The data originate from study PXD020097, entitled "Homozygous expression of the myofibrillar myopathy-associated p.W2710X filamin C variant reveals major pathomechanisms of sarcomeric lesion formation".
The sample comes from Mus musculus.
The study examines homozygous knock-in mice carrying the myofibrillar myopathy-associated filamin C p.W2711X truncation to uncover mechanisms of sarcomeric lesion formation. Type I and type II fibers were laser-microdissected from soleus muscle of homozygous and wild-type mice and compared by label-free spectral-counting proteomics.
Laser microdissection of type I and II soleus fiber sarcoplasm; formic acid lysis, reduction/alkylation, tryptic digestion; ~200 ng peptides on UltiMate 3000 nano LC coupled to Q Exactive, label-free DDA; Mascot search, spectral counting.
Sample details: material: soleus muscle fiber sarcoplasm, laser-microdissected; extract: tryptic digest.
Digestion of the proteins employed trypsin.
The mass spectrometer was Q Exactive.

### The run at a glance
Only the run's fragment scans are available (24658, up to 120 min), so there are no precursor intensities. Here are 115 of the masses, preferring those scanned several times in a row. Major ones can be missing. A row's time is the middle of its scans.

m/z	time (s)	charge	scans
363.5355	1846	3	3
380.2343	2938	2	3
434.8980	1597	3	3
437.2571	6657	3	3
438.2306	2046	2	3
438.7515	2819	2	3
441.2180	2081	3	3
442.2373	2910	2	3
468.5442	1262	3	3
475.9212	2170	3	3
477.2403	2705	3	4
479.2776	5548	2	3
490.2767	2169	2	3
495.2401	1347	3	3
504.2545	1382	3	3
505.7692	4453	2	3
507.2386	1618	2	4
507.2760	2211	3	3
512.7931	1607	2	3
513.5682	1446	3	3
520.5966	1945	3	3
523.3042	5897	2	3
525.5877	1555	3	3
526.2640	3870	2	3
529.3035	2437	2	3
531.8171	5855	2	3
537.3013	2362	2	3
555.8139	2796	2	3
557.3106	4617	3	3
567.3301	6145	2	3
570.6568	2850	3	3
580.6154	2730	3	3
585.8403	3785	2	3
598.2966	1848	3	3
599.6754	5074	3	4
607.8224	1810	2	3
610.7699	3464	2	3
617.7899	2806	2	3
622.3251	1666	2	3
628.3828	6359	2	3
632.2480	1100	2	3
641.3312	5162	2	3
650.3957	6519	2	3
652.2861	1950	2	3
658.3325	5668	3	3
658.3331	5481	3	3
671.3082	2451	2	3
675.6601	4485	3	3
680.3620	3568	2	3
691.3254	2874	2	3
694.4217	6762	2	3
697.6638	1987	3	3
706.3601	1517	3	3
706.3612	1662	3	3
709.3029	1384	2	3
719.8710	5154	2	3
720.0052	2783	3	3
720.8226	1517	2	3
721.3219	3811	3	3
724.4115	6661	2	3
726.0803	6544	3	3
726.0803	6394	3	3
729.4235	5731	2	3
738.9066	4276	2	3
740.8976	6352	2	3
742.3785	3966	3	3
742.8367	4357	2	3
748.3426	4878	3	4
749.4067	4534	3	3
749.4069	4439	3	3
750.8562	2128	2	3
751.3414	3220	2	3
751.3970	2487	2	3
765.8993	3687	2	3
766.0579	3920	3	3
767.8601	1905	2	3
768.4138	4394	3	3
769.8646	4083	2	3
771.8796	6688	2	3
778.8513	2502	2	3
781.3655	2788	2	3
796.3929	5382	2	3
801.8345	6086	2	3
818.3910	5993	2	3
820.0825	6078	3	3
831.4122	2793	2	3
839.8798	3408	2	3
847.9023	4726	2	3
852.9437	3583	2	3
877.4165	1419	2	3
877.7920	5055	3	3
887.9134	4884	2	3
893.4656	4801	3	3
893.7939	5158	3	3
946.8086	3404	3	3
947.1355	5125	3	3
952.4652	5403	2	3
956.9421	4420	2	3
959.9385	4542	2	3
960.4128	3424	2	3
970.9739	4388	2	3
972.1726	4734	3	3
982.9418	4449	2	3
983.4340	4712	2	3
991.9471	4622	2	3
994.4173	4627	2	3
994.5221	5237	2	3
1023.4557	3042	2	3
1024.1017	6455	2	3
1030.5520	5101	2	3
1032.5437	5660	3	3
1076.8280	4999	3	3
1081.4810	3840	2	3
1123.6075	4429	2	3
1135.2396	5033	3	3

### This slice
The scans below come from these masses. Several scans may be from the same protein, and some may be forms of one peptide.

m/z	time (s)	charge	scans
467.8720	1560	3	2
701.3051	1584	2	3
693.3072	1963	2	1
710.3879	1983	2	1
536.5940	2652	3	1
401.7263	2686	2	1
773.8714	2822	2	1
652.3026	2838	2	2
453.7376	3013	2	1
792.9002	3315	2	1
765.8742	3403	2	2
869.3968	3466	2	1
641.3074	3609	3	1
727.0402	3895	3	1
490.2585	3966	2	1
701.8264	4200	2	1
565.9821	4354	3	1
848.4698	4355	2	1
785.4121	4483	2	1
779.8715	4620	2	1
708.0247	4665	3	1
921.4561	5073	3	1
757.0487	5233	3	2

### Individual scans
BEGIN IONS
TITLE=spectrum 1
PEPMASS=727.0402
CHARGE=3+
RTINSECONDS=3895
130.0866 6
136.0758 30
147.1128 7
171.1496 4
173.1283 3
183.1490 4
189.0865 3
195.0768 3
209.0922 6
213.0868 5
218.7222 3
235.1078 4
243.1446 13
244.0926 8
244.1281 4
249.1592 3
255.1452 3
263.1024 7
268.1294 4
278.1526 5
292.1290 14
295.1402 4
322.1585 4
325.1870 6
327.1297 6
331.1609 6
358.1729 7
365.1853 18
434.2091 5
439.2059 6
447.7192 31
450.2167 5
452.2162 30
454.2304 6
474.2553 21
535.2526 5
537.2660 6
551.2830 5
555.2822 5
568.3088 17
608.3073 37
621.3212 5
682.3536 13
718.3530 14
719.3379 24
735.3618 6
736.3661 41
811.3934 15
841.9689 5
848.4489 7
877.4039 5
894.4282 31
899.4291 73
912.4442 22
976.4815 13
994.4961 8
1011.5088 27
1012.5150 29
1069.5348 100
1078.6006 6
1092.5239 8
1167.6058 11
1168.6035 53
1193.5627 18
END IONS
Rank 1: NKDPLNETVVGLYQK[Formyl]SSMK
Probability: 0.90
Explained peaks:
1069.5348  y9
899.4291  y7
1168.6035  y10
736.3661  y6
608.3073  y5
447.7192  b8-H2O++
894.4282  b8-H2O
136.0758  Imm-Y
452.2162  y4
1012.5150  y8
1011.5088  b9
719.3379  y6-NH3
912.4442  b8
365.1853  y3
568.3088  b5
811.3934  b7
718.3530  y6-H2O
292.1290  internal-YQ
243.1446  b2
682.3536  b6
1167.6058  b11
244.0926  internal-NE
147.1128  y1
358.1729  b3
325.1870  internal-PLN
331.1609  internal-K[Formyl]SS
454.2304  internal-PLNE
130.0866  y1-NH3
535.2526  internal-YQK[Formyl]S
450.2167  y7++
213.0868  internal-DP
434.2091  y4-H2O
551.2830  b5-NH3
278.1526  y2
244.1281  internal-KD

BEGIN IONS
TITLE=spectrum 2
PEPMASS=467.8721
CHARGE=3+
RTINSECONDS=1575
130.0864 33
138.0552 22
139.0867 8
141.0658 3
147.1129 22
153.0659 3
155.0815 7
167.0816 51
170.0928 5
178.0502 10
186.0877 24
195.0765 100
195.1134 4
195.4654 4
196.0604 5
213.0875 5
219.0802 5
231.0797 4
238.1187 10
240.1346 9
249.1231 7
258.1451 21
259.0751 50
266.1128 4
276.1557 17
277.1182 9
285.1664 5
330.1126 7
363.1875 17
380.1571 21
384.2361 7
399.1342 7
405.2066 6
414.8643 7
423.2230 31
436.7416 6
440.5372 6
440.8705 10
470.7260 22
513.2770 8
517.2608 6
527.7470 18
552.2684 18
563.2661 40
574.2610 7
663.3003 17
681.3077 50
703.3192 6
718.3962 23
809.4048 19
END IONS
Rank 1: EM[Oxidation]ANMKEEFEK
Probability: 0.99
Explained peaks:
259.0751  b2-H2O
681.3077  y5
563.2661  y9++
130.0864  y1-NH3
423.2230  y3
186.0877  internal-AN
147.1129  y1
470.7260  y7++
258.1451  y2-H2O
809.4048  y6
552.2684  y4
527.7470  y8++
276.1557  y2
663.3003  y5-H2O
277.1182  internal-EF
249.1231  internal-EF-CO
330.1126  b3-H2O
405.2066  y6++
219.0802  internal-M[Oxidation]A
213.0875  b2-CH4SO

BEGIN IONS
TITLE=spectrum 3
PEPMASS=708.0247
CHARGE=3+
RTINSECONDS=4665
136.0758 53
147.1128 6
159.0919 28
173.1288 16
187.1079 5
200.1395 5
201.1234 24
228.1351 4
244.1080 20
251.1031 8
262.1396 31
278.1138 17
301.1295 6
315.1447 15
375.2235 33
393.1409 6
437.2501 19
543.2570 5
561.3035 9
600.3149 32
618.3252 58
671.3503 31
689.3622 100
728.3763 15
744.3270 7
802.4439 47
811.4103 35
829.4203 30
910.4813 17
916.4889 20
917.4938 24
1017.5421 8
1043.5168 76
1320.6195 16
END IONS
Rank 1: SLVHYAGTVDYNIAGWLDK
Probability: 0.99
Explained peaks:
689.3622  y6
1043.5168  b10
618.3252  y5
136.0758  Imm-Y
802.4439  y7
811.4103  b8-H2O
375.2235  y3
600.3149  b5
262.1396  y2
671.3503  b6
829.4203  b8
159.0919  Imm-W
201.1234  b2
244.1080  internal-GW
916.4889  y8
437.2501  b4
910.4813  b9-H2O
278.1138  internal-YN
173.1288  a2
1320.6195  b12
315.1447  internal-AGW
728.3763  b7
561.3035  y4
393.1409  internal-DYN
301.1295  internal-HY
147.1128  y1
200.1395  internal-NI-CO
228.1351  internal-NI

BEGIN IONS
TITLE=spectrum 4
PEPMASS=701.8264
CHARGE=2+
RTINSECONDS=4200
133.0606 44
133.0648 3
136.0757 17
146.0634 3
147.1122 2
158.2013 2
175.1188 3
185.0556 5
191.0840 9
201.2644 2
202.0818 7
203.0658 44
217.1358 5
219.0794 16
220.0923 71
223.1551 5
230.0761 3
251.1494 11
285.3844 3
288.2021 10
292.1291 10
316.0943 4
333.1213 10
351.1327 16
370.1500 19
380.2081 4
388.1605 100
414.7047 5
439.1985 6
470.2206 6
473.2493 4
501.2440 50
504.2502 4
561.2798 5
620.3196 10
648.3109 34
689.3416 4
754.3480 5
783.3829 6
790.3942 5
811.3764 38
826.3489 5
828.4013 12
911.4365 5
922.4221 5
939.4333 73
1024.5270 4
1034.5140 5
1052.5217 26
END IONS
Rank 1: SYHIFYQIMSN
Probability: 0.99
Explained peaks:
388.1605  b3
939.4333  b7
220.0923  y2
501.2440  b4
133.0606  y1
203.0658  y2-NH3
811.3764  b6
648.3109  b5
1052.5217  b8
370.1500  b3-H2O
136.0757  Imm-Y
219.0794  internal-MS
351.1327  y3
251.1494  internal-HI
292.1291  internal-YQ
333.1213  y3-H2O
620.3196  a5
191.0840  internal-MS-CO
202.0818  y2-H2O
783.3829  a6
439.1985  internal-FYQ
470.2206  b7++
561.2798  internal-YHIF
1034.5140  b8-H2O
223.1551  internal-HI-CO
911.4365  a7
473.2493  a4
1024.5270  a8

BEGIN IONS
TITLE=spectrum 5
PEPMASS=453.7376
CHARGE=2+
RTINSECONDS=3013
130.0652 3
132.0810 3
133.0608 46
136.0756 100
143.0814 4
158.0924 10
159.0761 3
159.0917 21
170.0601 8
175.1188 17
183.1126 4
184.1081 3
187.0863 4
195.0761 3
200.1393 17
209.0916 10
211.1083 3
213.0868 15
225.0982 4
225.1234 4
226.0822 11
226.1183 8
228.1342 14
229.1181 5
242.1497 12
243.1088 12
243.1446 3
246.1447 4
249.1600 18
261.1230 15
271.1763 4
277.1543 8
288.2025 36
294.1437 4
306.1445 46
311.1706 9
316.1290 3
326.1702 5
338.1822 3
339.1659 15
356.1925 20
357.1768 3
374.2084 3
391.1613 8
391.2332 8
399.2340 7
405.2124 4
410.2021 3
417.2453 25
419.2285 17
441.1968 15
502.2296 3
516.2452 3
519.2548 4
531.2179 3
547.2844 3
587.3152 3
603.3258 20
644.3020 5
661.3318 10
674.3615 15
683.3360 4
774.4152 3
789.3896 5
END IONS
Rank 1: AAYLQNLN
Probability: 0.98
Explained peaks:
136.0756  Imm-Y
133.0608  y1
306.1445  b3
356.1925  internal-LQN
419.2285  b4
228.1342  y2-H2O
661.3318  b6
391.2332  a4
229.1181  y2-NH3
644.3020  b6-NH3
405.2124  internal-YLQ
519.2548  internal-YLQN
143.0814  b2
246.1447  y2
547.2844  b5
774.4152  b7

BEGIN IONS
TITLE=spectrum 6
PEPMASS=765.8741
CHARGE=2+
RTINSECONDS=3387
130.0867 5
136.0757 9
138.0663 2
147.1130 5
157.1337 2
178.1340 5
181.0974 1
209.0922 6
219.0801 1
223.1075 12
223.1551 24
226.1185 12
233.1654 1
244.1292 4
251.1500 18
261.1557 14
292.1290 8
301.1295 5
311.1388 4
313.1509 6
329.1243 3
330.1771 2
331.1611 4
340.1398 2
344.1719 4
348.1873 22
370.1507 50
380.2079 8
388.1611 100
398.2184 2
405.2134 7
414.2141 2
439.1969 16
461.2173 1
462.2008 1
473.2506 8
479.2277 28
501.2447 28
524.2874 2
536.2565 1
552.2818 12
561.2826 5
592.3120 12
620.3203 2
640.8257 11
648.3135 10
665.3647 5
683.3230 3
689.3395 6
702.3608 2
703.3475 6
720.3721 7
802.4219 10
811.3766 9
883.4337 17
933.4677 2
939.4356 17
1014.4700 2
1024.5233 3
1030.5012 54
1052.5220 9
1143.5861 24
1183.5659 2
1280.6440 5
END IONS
Relative to scan 4, this peptide measures about 128.10 Da heavier. Recurring here: scan 4's b3, b4, b5, b6, b7 and b8. Moved by the same mass: scan 4's y1 to 261.1557 (y2 here), y2 to 348.1873 (y3 here), y3 to 479.2277 (y4 here).
Rank 1: SYHIFYQIMSNK
Probability: 0.99
Explained peaks:
388.1611  b3
1030.5012  y8
370.1507  b3-H2O
479.2277  y4
501.2447  b4
1143.5861  y9
223.1551  internal-HI-CO
348.1873  y3
251.1500  internal-HI
883.4337  y7
939.4356  b7
439.1969  internal-FYQ
261.1557  y2
552.2818  internal-IFYQ
223.1075  a2
592.3120  y5
640.8257  y10++
648.3135  b5
136.0757  Imm-Y
811.3766  b6
1052.5220  b8
473.2506  a4
292.1290  internal-YQ
720.3721  y6
405.2134  internal-YQI
703.3475  y6-NH3
301.1295  internal-YH
1280.6440  y10
561.2826  internal-YHIF
147.1130  y1
130.0867  y1-NH3
331.1611  y3-NH3
244.1292  y2-NH3
311.1388  internal-FY
1024.5233  a8
398.2184  internal-HIF
1183.5659  b9
330.1771  y3-H2O
702.3608  y6-H2O
620.3203  a5
414.2141  internal-YHI
536.2565  internal-YQIM
461.2173  y4-H2O
462.2008  y4-NH3
219.0801  internal-MS

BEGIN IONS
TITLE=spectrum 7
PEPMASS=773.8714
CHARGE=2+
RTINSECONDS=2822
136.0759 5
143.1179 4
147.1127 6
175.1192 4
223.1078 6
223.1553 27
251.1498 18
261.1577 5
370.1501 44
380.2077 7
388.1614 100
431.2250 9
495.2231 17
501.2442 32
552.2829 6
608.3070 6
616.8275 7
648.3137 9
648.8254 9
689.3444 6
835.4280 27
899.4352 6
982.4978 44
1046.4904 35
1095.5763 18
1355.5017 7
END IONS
Against scan 6, the neutral mass is about 15.99 Da heavier. The peaks in common include that scan's b3, b4, b5, y1 and y2. Moved by the same mass, divided by the ion's charge: scan 6's y4 to 495.2231, y5 to 608.3070, y7 to 899.4352, y8 to 1046.4904, y10++ to 648.8254.
Rank 1: SYHIFYQIM[Oxidation]SNK
Probability: 0.99
Explained peaks:
388.1614  b3
370.1501  b3-H2O
982.4978  y8-CH4SO
1046.4904  y8
501.2442  b4
223.1553  internal-HI-CO
835.4280  y7-CH4SO
251.1498  internal-HI
1095.5763  y9-CH4SO
495.2231  y4
648.8254  y10++
648.3137  b5
431.2250  y4-CH4SO
616.8275  y10-CH4SO++
899.4352  y7
147.1127  y1
608.3070  y5
223.1078  a2
552.2829  internal-IFYQ
261.1577  y2
136.0759  Imm-Y

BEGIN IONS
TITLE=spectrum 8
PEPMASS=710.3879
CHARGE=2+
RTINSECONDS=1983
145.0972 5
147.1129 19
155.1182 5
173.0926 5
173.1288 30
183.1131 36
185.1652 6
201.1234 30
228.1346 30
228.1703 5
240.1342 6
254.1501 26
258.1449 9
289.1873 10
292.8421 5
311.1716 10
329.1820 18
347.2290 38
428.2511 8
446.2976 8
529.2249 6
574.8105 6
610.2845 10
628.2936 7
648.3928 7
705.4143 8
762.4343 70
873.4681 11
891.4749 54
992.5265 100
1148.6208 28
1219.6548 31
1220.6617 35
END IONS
Rank 1: VTAK[Formyl]TEGGTTVTVK
Probability: 0.90
Explained peaks:
992.5265  y10
762.4343  y8
891.4749  y9
347.2290  y3
183.1131  b2-H2O
1220.6617  y12 isotope
1219.6548  y12
228.1346  internal-AK[Formyl]
173.1288  a2
201.1234  b2
1148.6208  y11
254.1501  b3-H2O
147.1129  y1
329.1820  internal-TAK[Formyl]
873.4681  y9-H2O
311.1716  internal-TAK[Formyl]-H2O
258.1449  internal-K[Formyl]T
446.2976  y4
705.4143  y7
428.2511  b4
648.3928  y6
240.1342  internal-K[Formyl]T-H2O
574.8105  y11++
173.0926  internal-TA
228.1703  y2-H2O
145.0972  internal-TA-CO

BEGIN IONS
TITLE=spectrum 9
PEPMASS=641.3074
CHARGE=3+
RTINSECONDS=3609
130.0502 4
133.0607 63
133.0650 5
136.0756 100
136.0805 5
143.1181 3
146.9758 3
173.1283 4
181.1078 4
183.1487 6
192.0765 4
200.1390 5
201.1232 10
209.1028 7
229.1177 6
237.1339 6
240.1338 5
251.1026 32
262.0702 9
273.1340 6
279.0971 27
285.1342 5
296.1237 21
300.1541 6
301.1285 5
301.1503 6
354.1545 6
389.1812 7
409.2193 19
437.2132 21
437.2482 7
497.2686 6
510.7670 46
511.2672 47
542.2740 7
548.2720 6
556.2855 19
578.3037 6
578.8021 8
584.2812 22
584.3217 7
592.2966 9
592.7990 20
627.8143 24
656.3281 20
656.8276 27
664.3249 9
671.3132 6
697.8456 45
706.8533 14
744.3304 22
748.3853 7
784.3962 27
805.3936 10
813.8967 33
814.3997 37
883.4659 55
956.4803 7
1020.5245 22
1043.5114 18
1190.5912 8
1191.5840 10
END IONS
Rank 1: VEAHFSLVHYAGTVDYN
Probability: 0.99
Explained peaks:
136.0756  Imm-Y
133.0607  y1
883.4659  b8
511.2672  b9++ isotope
510.7670  b9++
697.8456  b13-H2O++
814.3997  b15++ isotope
813.8967  b15++
784.3962  b7
279.0971  y2-NH3
656.8276  b12++ isotope
627.8143  b11++
1020.5245  b9
584.2812  b5
437.2132  b4
296.1237  y2
656.3281  b12++
556.2855  a5
409.2193  a4
706.8533  b13++
201.1232  a2
592.2966  b10++
209.1028  internal-AH
437.2482  internal-SLVH
671.3132  b6
273.1340  internal-HY-CO
229.1177  b2
237.1339  internal-VH
300.1541  b3
301.1285  internal-HY
285.1342  internal-HF
181.1078  internal-AH-CO

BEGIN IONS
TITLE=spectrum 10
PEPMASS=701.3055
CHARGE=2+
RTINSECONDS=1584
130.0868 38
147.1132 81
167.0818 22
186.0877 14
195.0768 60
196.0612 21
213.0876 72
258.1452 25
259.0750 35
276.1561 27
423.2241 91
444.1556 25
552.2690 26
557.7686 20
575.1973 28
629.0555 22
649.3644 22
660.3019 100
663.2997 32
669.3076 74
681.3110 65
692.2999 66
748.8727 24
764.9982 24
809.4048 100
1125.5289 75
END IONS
Same neutral mass as scan 2, in a different charge state and at about the same time. Recurring here: scan 2's y1, y2, y3, y4, y5 and y6.
Rank 1: EM[Oxidation]ANMKEEFEK
Probability: 0.99
Explained peaks:
809.4048  y6
423.2241  y3
147.1132  y1
1125.5289  y9
669.3076  parent-CH4SO++
213.0876  b2-CH4SO
692.2999  parent-H2O++
681.3110  y5
130.0868  y1-NH3
259.0750  b2-H2O
663.2997  y5-H2O
575.1973  b5-H2O
276.1561  y2
552.2690  y4
258.1452  y2-H2O
444.1556  b4-H2O
186.0877  internal-AN

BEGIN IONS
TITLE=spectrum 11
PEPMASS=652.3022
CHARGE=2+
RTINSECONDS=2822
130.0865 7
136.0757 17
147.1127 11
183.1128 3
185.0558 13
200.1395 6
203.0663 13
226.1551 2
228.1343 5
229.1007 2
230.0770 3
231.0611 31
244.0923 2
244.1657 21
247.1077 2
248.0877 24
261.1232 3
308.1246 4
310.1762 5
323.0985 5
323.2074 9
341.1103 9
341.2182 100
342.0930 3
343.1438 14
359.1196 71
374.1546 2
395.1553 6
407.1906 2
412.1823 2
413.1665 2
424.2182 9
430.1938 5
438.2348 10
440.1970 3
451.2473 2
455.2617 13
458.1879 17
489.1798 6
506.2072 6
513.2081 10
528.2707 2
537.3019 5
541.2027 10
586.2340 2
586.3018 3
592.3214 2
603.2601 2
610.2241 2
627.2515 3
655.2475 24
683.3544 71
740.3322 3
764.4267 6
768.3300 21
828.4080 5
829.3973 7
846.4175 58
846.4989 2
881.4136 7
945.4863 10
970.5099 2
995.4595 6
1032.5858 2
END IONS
Rank 1: DDQVYPMNPPK
Probability: 0.99
Explained peaks:
341.2182  y3
683.3544  y6
359.1196  b3
846.4175  y7
231.0611  b2
244.1657  y2
458.1879  b4
136.0757  Imm-Y
343.1438  internal-PMN
203.0663  a2
455.2617  y4
147.1127  y1
945.4863  y8
438.2348  y4-NH3
341.1103  b3-H2O
323.2074  y3-H2O
829.3973  y7-NH3
130.0865  y1-NH3
200.1395  internal-QV-CO
506.2072  internal-YPMN
430.1938  a4
228.1343  internal-QV
342.0930  b3-NH3
440.1970  internal-PMNP
261.1232  internal-YP
586.3018  y5
229.1007  internal-PM
244.0923  internal-DQ
226.1551  y2-H2O

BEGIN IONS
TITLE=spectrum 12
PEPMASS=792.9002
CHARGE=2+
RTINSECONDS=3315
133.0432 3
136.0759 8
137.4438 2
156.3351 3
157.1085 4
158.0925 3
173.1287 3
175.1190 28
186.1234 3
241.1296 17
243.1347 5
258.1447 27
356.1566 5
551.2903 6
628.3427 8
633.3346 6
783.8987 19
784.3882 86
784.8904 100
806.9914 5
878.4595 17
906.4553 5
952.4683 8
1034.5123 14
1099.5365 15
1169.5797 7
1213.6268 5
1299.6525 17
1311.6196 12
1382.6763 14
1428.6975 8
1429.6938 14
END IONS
Rank 1: RESIFC[Carbamidomethyl]IQYNVR
Probability: 0.99
Explained peaks:
784.8904  parent-NH3++ isotope
784.3882  parent-NH3++
175.1190  y1
783.8987  parent-H2O++
878.4595  a7
1299.6525  y10
1099.5365  y8
1034.5123  b8
1311.6196  b10
136.0759  Imm-Y
1428.6975  y11
952.4683  y7
633.3346  b5
551.2903  y4
906.4553  b7
356.1566  b3-NH3
157.1085  y1-H2O
133.0432  Imm-C(cam)
158.0925  y1-NH3

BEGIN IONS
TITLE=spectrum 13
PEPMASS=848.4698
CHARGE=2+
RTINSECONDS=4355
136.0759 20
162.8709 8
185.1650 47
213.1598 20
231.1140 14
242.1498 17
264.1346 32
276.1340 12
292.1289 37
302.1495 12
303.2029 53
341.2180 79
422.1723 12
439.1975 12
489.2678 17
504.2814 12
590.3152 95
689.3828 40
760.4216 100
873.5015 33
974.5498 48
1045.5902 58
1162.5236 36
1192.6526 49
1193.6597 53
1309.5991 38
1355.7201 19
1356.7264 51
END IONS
Rank 1: VIQYFATIAVTGEK[Formyl]K
Probability: 0.85
Other candidates: another sequence or form (confidence 0.15)
Explained peaks:
760.4216  y7
590.3152  y5
341.2180  b3
1045.5902  y10
303.2029  y2
1193.6597  y11 isotope
1192.6526  y11
974.5498  y9
185.1650  a2
689.3828  y6
292.1289  internal-QY
873.5015  y8
264.1346  internal-QY-CO
136.0759  Imm-Y
213.1598  b2
1355.7201  y12
489.2678  y4
242.1498  internal-IQ
439.1975  internal-QYF
504.2814  b4

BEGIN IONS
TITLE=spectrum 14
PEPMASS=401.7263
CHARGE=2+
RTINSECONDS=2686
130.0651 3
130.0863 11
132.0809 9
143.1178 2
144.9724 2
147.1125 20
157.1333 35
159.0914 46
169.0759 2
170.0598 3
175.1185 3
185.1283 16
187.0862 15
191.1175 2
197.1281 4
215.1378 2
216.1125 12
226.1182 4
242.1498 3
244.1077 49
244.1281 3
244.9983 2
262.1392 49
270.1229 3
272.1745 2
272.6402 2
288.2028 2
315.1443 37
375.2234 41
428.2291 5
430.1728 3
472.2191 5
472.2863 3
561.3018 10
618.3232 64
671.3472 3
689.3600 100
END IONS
Relative to scan 3, the neutral mass is about 1319.61 Da lighter. Recurring here: that scan's y1, y2, y3, y4, y5 and y6.
Rank 1: IAGWLDK
Probability: 0.99
Explained peaks:
689.3600  y6
618.3232  y5
262.1392  y2
244.1077  internal-GW
159.0914  Imm-W
375.2234  y3
315.1443  internal-AGW
157.1333  a2
147.1125  y1
185.1283  b2
216.1125  internal-GW-CO
130.0863  y1-NH3
561.3018  y4
472.2191  internal-GWLD
428.2291  b4
244.1281  y2-H2O
242.1498  b3
671.3472  y6-H2O
272.6402  y4-NH3++

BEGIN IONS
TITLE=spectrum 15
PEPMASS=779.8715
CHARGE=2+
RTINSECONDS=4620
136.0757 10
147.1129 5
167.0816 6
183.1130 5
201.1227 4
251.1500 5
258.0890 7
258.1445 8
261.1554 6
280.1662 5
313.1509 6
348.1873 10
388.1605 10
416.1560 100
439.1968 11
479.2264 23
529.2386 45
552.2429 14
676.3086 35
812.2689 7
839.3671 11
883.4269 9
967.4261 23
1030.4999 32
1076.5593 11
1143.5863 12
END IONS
Compared with scan 6, the neutral mass is about 27.99 Da heavier. The peaks in common include scan 6's y1, y2, y3, y4, y7, y8 and y9. Moved by the same mass: that scan's b3 to 416.1560, b4 to 529.2386, b5 to 676.3086, b6 to 839.3671, b7 to 967.4261.
Rank 1: [Formyl]-SYHIFYQIMSNK
Probability: 0.85
Other candidates: another sequence or form (confidence 0.15)
Explained peaks:
416.1560  b3
529.2386  b4
676.3086  b5
1030.4999  y8
479.2264  y4
967.4261  b7
1143.5863  y9
439.1968  internal-FYQ
839.3671  b6
388.1605  a3
348.1873  y3
136.0757  Imm-Y
883.4269  y7
261.1554  y2
147.1129  y1
251.1500  internal-HI

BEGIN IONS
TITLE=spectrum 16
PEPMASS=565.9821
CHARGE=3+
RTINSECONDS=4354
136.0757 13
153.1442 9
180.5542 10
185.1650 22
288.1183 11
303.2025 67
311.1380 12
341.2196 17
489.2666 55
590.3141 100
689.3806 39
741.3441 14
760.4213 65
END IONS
Rank 1: VIQYFATIAVTGEK[Formyl]K
Probability: 0.35
Other candidates: another sequence or form (confidence 0.65)
Explained peaks:
590.3141  y5
303.2025  y2
760.4213  y7
489.2666  y4
689.3806  y6
185.1650  a2
341.2196  b3
136.0757  Imm-Y
311.1380  internal-YF
288.1183  internal-TGE

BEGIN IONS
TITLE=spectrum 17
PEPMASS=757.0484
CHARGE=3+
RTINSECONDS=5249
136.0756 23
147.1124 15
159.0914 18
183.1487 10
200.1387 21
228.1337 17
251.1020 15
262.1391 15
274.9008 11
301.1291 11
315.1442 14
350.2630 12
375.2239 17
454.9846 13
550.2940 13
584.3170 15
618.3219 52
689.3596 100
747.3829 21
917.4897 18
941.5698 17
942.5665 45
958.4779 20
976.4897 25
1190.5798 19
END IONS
Against scan 3, the neutral mass is about 147.07 Da heavier. Recurring here: that scan's y1, y2, y3, y5 and y6. Shifted by that mass: that scan's b4 to 584.3170 (b5 here), b5 to 747.3829 (b6 here), b8 to 976.4897 (b9 here), b10 to 1190.5798 (b11 here).
Rank 1: FSLVHYAGTVDYNIAGWLDK
Probability: 0.90
Explained peaks:
689.3596  y6
618.3219  y5
976.4897  b9
136.0756  Imm-Y
200.1387  internal-NI-CO
747.3829  b6
958.4779  b9-H2O
1190.5798  b11
159.0914  Imm-W
228.1337  internal-NI
375.2239  y3
262.1391  y2
147.1124  y1
584.3170  b5
315.1442  internal-AGW
301.1291  internal-HY

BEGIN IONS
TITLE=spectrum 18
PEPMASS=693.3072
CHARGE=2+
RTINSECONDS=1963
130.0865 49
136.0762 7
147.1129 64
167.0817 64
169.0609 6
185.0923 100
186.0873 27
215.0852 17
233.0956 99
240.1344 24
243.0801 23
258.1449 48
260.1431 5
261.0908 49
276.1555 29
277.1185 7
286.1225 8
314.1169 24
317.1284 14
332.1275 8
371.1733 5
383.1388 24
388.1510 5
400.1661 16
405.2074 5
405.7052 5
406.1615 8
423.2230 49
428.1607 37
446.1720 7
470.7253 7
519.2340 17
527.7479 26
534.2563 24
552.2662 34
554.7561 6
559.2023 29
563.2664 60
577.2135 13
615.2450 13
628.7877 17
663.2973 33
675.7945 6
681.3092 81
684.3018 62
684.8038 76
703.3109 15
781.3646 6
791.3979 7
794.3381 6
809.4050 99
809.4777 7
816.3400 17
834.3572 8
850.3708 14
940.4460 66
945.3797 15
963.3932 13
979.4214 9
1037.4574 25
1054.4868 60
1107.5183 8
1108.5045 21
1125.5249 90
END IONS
Compared with scan 2, the neutral mass is about 15.99 Da lighter. Shared peaks include scan 2's y3, y4, y5, y6, y6++, y7++, y8++ and y9++.
Rank 1: EMANMKEEFEK
Probability: 0.99
Explained peaks:
233.0956  a2
809.4050  y6
1125.5249  y9
681.3092  y5
684.8038  parent-H2O++ isotope
940.4460  y7
147.1129  y1
684.3018  parent-H2O++
563.2664  y9++
1054.4868  y8
130.0865  y1-NH3
261.0908  b2
423.2230  y3
258.1449  y2-H2O
428.1607  b4-H2O
552.2662  y4
663.2973  y5-H2O
276.1555  y2
559.2023  b5-H2O
186.0873  internal-AN
527.7479  y8++
1037.4574  y8-NH3
534.2563  y4-H2O
314.1169  b3-H2O
243.0801  b2-H2O
1108.5045  y9-NH3
628.7877  y10++
519.2340  y8-NH3++
816.3400  b7-H2O
945.3797  b8-H2O
317.1284  internal-MAN
963.3932  b8
577.2135  b5
406.1615  internal-EEF
834.3572  b7
1107.5183  y9-H2O
332.1275  b3
791.3979  y6-H2O
277.1185  internal-EF
470.7253  y7++
446.1720  b4
554.7561  y9-NH3++
405.7052  y6++ isotope
260.1431  internal-MK
388.1510  internal-EEF-H2O
405.2074  y6++

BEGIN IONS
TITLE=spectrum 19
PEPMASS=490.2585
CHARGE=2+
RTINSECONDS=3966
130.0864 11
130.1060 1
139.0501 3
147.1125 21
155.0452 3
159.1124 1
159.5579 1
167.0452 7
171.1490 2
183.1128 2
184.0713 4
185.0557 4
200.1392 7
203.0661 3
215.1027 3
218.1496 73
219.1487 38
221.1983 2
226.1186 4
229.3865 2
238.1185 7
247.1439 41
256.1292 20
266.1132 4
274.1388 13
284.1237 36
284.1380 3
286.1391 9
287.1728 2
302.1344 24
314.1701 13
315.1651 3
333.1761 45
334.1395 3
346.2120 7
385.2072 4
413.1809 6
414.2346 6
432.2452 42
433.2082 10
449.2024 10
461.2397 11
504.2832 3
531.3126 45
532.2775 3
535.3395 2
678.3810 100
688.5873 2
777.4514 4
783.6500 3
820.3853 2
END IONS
Rank 1: [Formyl]-SSVFVVDAK
Probability: 0.85
Other candidates: another sequence or form (confidence 0.15)
Explained peaks:
678.3810  y6
218.1496  y2
333.1761  y3
531.3126  y5
432.2452  y4
247.1439  internal-VF
219.1487  internal-VF-CO
284.1237  b3-H2O
302.1344  b3
147.1125  y1
274.1388  a3
314.1701  internal-VVD
461.2397  internal-FVVD
130.0864  y1-NH3
449.2024  b4
286.1391  internal-VDA
200.1392  y2-H2O
346.2120  internal-VFV
414.2346  y4-H2O
185.0557  b2-H2O
777.4514  y7
385.2072  internal-VVDA
315.1651  y3-H2O
215.1027  internal-VD
203.0661  b2

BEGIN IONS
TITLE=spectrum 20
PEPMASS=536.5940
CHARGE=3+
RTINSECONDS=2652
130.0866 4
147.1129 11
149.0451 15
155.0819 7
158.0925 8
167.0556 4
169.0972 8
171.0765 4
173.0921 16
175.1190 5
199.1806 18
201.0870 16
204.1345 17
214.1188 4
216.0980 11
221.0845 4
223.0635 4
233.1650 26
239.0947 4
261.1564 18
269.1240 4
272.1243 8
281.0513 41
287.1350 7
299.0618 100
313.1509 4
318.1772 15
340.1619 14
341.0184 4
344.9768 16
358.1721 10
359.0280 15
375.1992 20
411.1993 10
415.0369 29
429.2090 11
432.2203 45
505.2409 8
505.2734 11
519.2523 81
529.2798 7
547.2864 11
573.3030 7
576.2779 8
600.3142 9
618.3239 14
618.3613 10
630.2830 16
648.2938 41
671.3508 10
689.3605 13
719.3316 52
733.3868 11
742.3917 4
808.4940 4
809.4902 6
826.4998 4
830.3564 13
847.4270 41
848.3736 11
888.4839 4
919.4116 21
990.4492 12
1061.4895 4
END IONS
Rank 1: LFSGAAAAAEAESGGGGGK
Probability: 0.99
Explained peaks:
519.2523  y7
719.3316  y9
432.2203  y6
648.2938  y8
233.1650  a2
919.4116  y11
375.1992  y5
261.1564  b2
204.1345  y2
173.0921  internal-AE-CO
630.2830  y8-H2O
201.0870  internal-AE
318.1772  y4
618.3239  b7
689.3605  b8
830.3564  y10-H2O
990.4492  y12
216.0980  internal-SGA
848.3736  y10
547.2864  b6
147.1129  y1
358.1721  y5-NH3
671.3508  b8-H2O
600.3142  b7-H2O
272.1243  internal-AAE
287.1350  internal-SGAA
529.2798  b6-H2O
214.1188  internal-AAA
742.3917  b9-H2O
130.0866  y1-NH3
1061.4895  y13

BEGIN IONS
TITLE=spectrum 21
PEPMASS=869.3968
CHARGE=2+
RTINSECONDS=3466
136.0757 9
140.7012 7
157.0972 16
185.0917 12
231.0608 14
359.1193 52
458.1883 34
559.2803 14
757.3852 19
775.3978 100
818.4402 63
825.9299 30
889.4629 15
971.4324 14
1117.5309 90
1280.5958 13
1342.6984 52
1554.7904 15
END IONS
Rank 1: DDQVYPMNPPK[Formyl]YDK
Probability: 0.35
Other candidates: another sequence or form (confidence 0.65)
Explained peaks:
775.3978  y6
1117.5309  y9
359.1193  b3
458.1883  b4
757.3852  y6-H2O
231.0608  b2
1280.5958  y10
136.0757  Imm-Y

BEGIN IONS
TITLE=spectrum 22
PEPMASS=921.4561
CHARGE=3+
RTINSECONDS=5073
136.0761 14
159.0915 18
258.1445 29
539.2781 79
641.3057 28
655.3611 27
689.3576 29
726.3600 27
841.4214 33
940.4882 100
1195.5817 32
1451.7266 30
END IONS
Rank 1: [Carbamidomethyl]-VEAHFSLVHYAGTVDYNIAGWLDK
Probability: 0.35
Other candidates: another sequence or form (confidence 0.65)
Explained peaks:
940.4882  b8
539.2781  b9++
841.4214  b7
1451.7266  y13
689.3576  y6
258.1445  a2
641.3057  b5
726.3600  y13++
159.0915  Imm-W
136.0761  Imm-Y

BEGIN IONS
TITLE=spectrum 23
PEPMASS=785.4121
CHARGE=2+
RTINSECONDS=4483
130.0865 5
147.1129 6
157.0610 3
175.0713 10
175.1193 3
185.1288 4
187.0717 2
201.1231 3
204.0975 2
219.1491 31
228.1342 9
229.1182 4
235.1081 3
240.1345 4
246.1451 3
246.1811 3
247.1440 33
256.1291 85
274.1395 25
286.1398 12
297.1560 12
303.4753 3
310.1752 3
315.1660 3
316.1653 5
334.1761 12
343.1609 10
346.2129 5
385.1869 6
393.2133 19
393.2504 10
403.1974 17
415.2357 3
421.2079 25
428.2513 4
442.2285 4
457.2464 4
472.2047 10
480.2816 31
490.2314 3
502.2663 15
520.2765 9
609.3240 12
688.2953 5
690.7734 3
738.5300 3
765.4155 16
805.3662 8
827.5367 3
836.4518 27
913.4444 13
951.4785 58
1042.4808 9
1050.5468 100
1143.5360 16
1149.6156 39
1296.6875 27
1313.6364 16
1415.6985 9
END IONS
Rank 1: SSVFVVDAK[Formyl]ESFVK
Probability: 0.90
Explained peaks:
1050.5468  y9
256.1291  b3-H2O
951.4785  y8
1149.6156  y10
247.1440  internal-VF
219.1491  internal-VF-CO
480.2816  y4
836.4518  y7
1296.6875  y11
274.1395  b3
421.2079  b4
393.2133  a4
403.1974  b4-H2O
765.4155  y6
502.2663  b5-H2O
334.1761  internal-SVF
609.3240  y5
286.1398  internal-K[Formyl]E
393.2504  y3
472.2047  internal-DAK[Formyl]E
175.0713  b2
343.1609  internal-DAK[Formyl]
520.2765  b5
228.1342  internal-AK[Formyl]
147.1129  y1
346.2129  internal-VFV
316.1653  internal-SVF-H2O
130.0865  y1-NH3
442.2285  internal-VDAK[Formyl]
235.1081  internal-SF
246.1811  y2
157.0610  b2-H2O
246.1451  a3
187.0717  internal-DA

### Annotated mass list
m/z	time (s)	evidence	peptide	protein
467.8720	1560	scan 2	EM[Oxidation]ANMKEEFEK	Myh1
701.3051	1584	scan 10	EM[Oxidation]ANMKEEFEK	Myh1
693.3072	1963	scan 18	EMANMKEEFEK	Myh1
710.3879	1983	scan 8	VTAK[Formyl]TEGGTTVTVK	Myh1
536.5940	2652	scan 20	LFSGAAAAAEAESGGGGGK	Myh1
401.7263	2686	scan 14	IAGWLDK	Myh1
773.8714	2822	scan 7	SYHIFYQIM[Oxidation]SNK	Myh1 (or a close relative)
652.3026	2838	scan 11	DDQVYPMNPPK	Myh1
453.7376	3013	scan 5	AAYLQNLN	Myh1
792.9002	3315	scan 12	RESIFC[Carbamidomethyl]IQYNVR	Myh1 (or a close relative)
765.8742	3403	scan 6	SYHIFYQIMSNK	Myh1 (or a close relative)
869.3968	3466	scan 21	DDQVYPMNPPK[Formyl]YDK (only a guess)	Myh1, if the peptide is right
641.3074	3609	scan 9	VEAHFSLVHYAGTVDYN	Myh1
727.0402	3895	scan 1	NKDPLNETVVGLYQK[Formyl]SSMK	Myh1
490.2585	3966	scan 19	[Formyl]-SSVFVVDAK	Myh1 (or a close relative)
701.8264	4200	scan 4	SYHIFYQIMSN	Myh1 (or a close relative)
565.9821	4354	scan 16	VIQYFATIAVTGEK[Formyl]K (only a guess)	Myh1, if the peptide is right
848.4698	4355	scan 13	VIQYFATIAVTGEK[Formyl]K	Myh1
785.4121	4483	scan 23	SSVFVVDAK[Formyl]ESFVK	Myh1
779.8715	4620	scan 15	[Formyl]-SYHIFYQIMSNK	Myh1 (or a close relative)
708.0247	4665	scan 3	SLVHYAGTVDYNIAGWLDK	Myh1
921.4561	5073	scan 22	[Carbamidomethyl]-VEAHFSLVHYAGTVDYNIAGWLDK (only a guess)	Myh1, if the peptide is right
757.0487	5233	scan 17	FSLVHYAGTVDYNIAGWLDK	Myh1

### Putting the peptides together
- Scans 1, 2, 3, 4, 5, 6, 7, 8, 9, 10, 11, 12, 13, 14, 15, 17, 18, 19, 20 and 23: 16 peptides of Myosin-1 (Myh1, Q5SX40). These scans cover residues 36-49, 60-84, 192-206, 285-296, 387-394, 576-618, 623-641, 815-826 and 855-865 of its 1942 residues. 4 of the peptides could also come from a close relative. Scans 16, 21 and 22 may belong here too.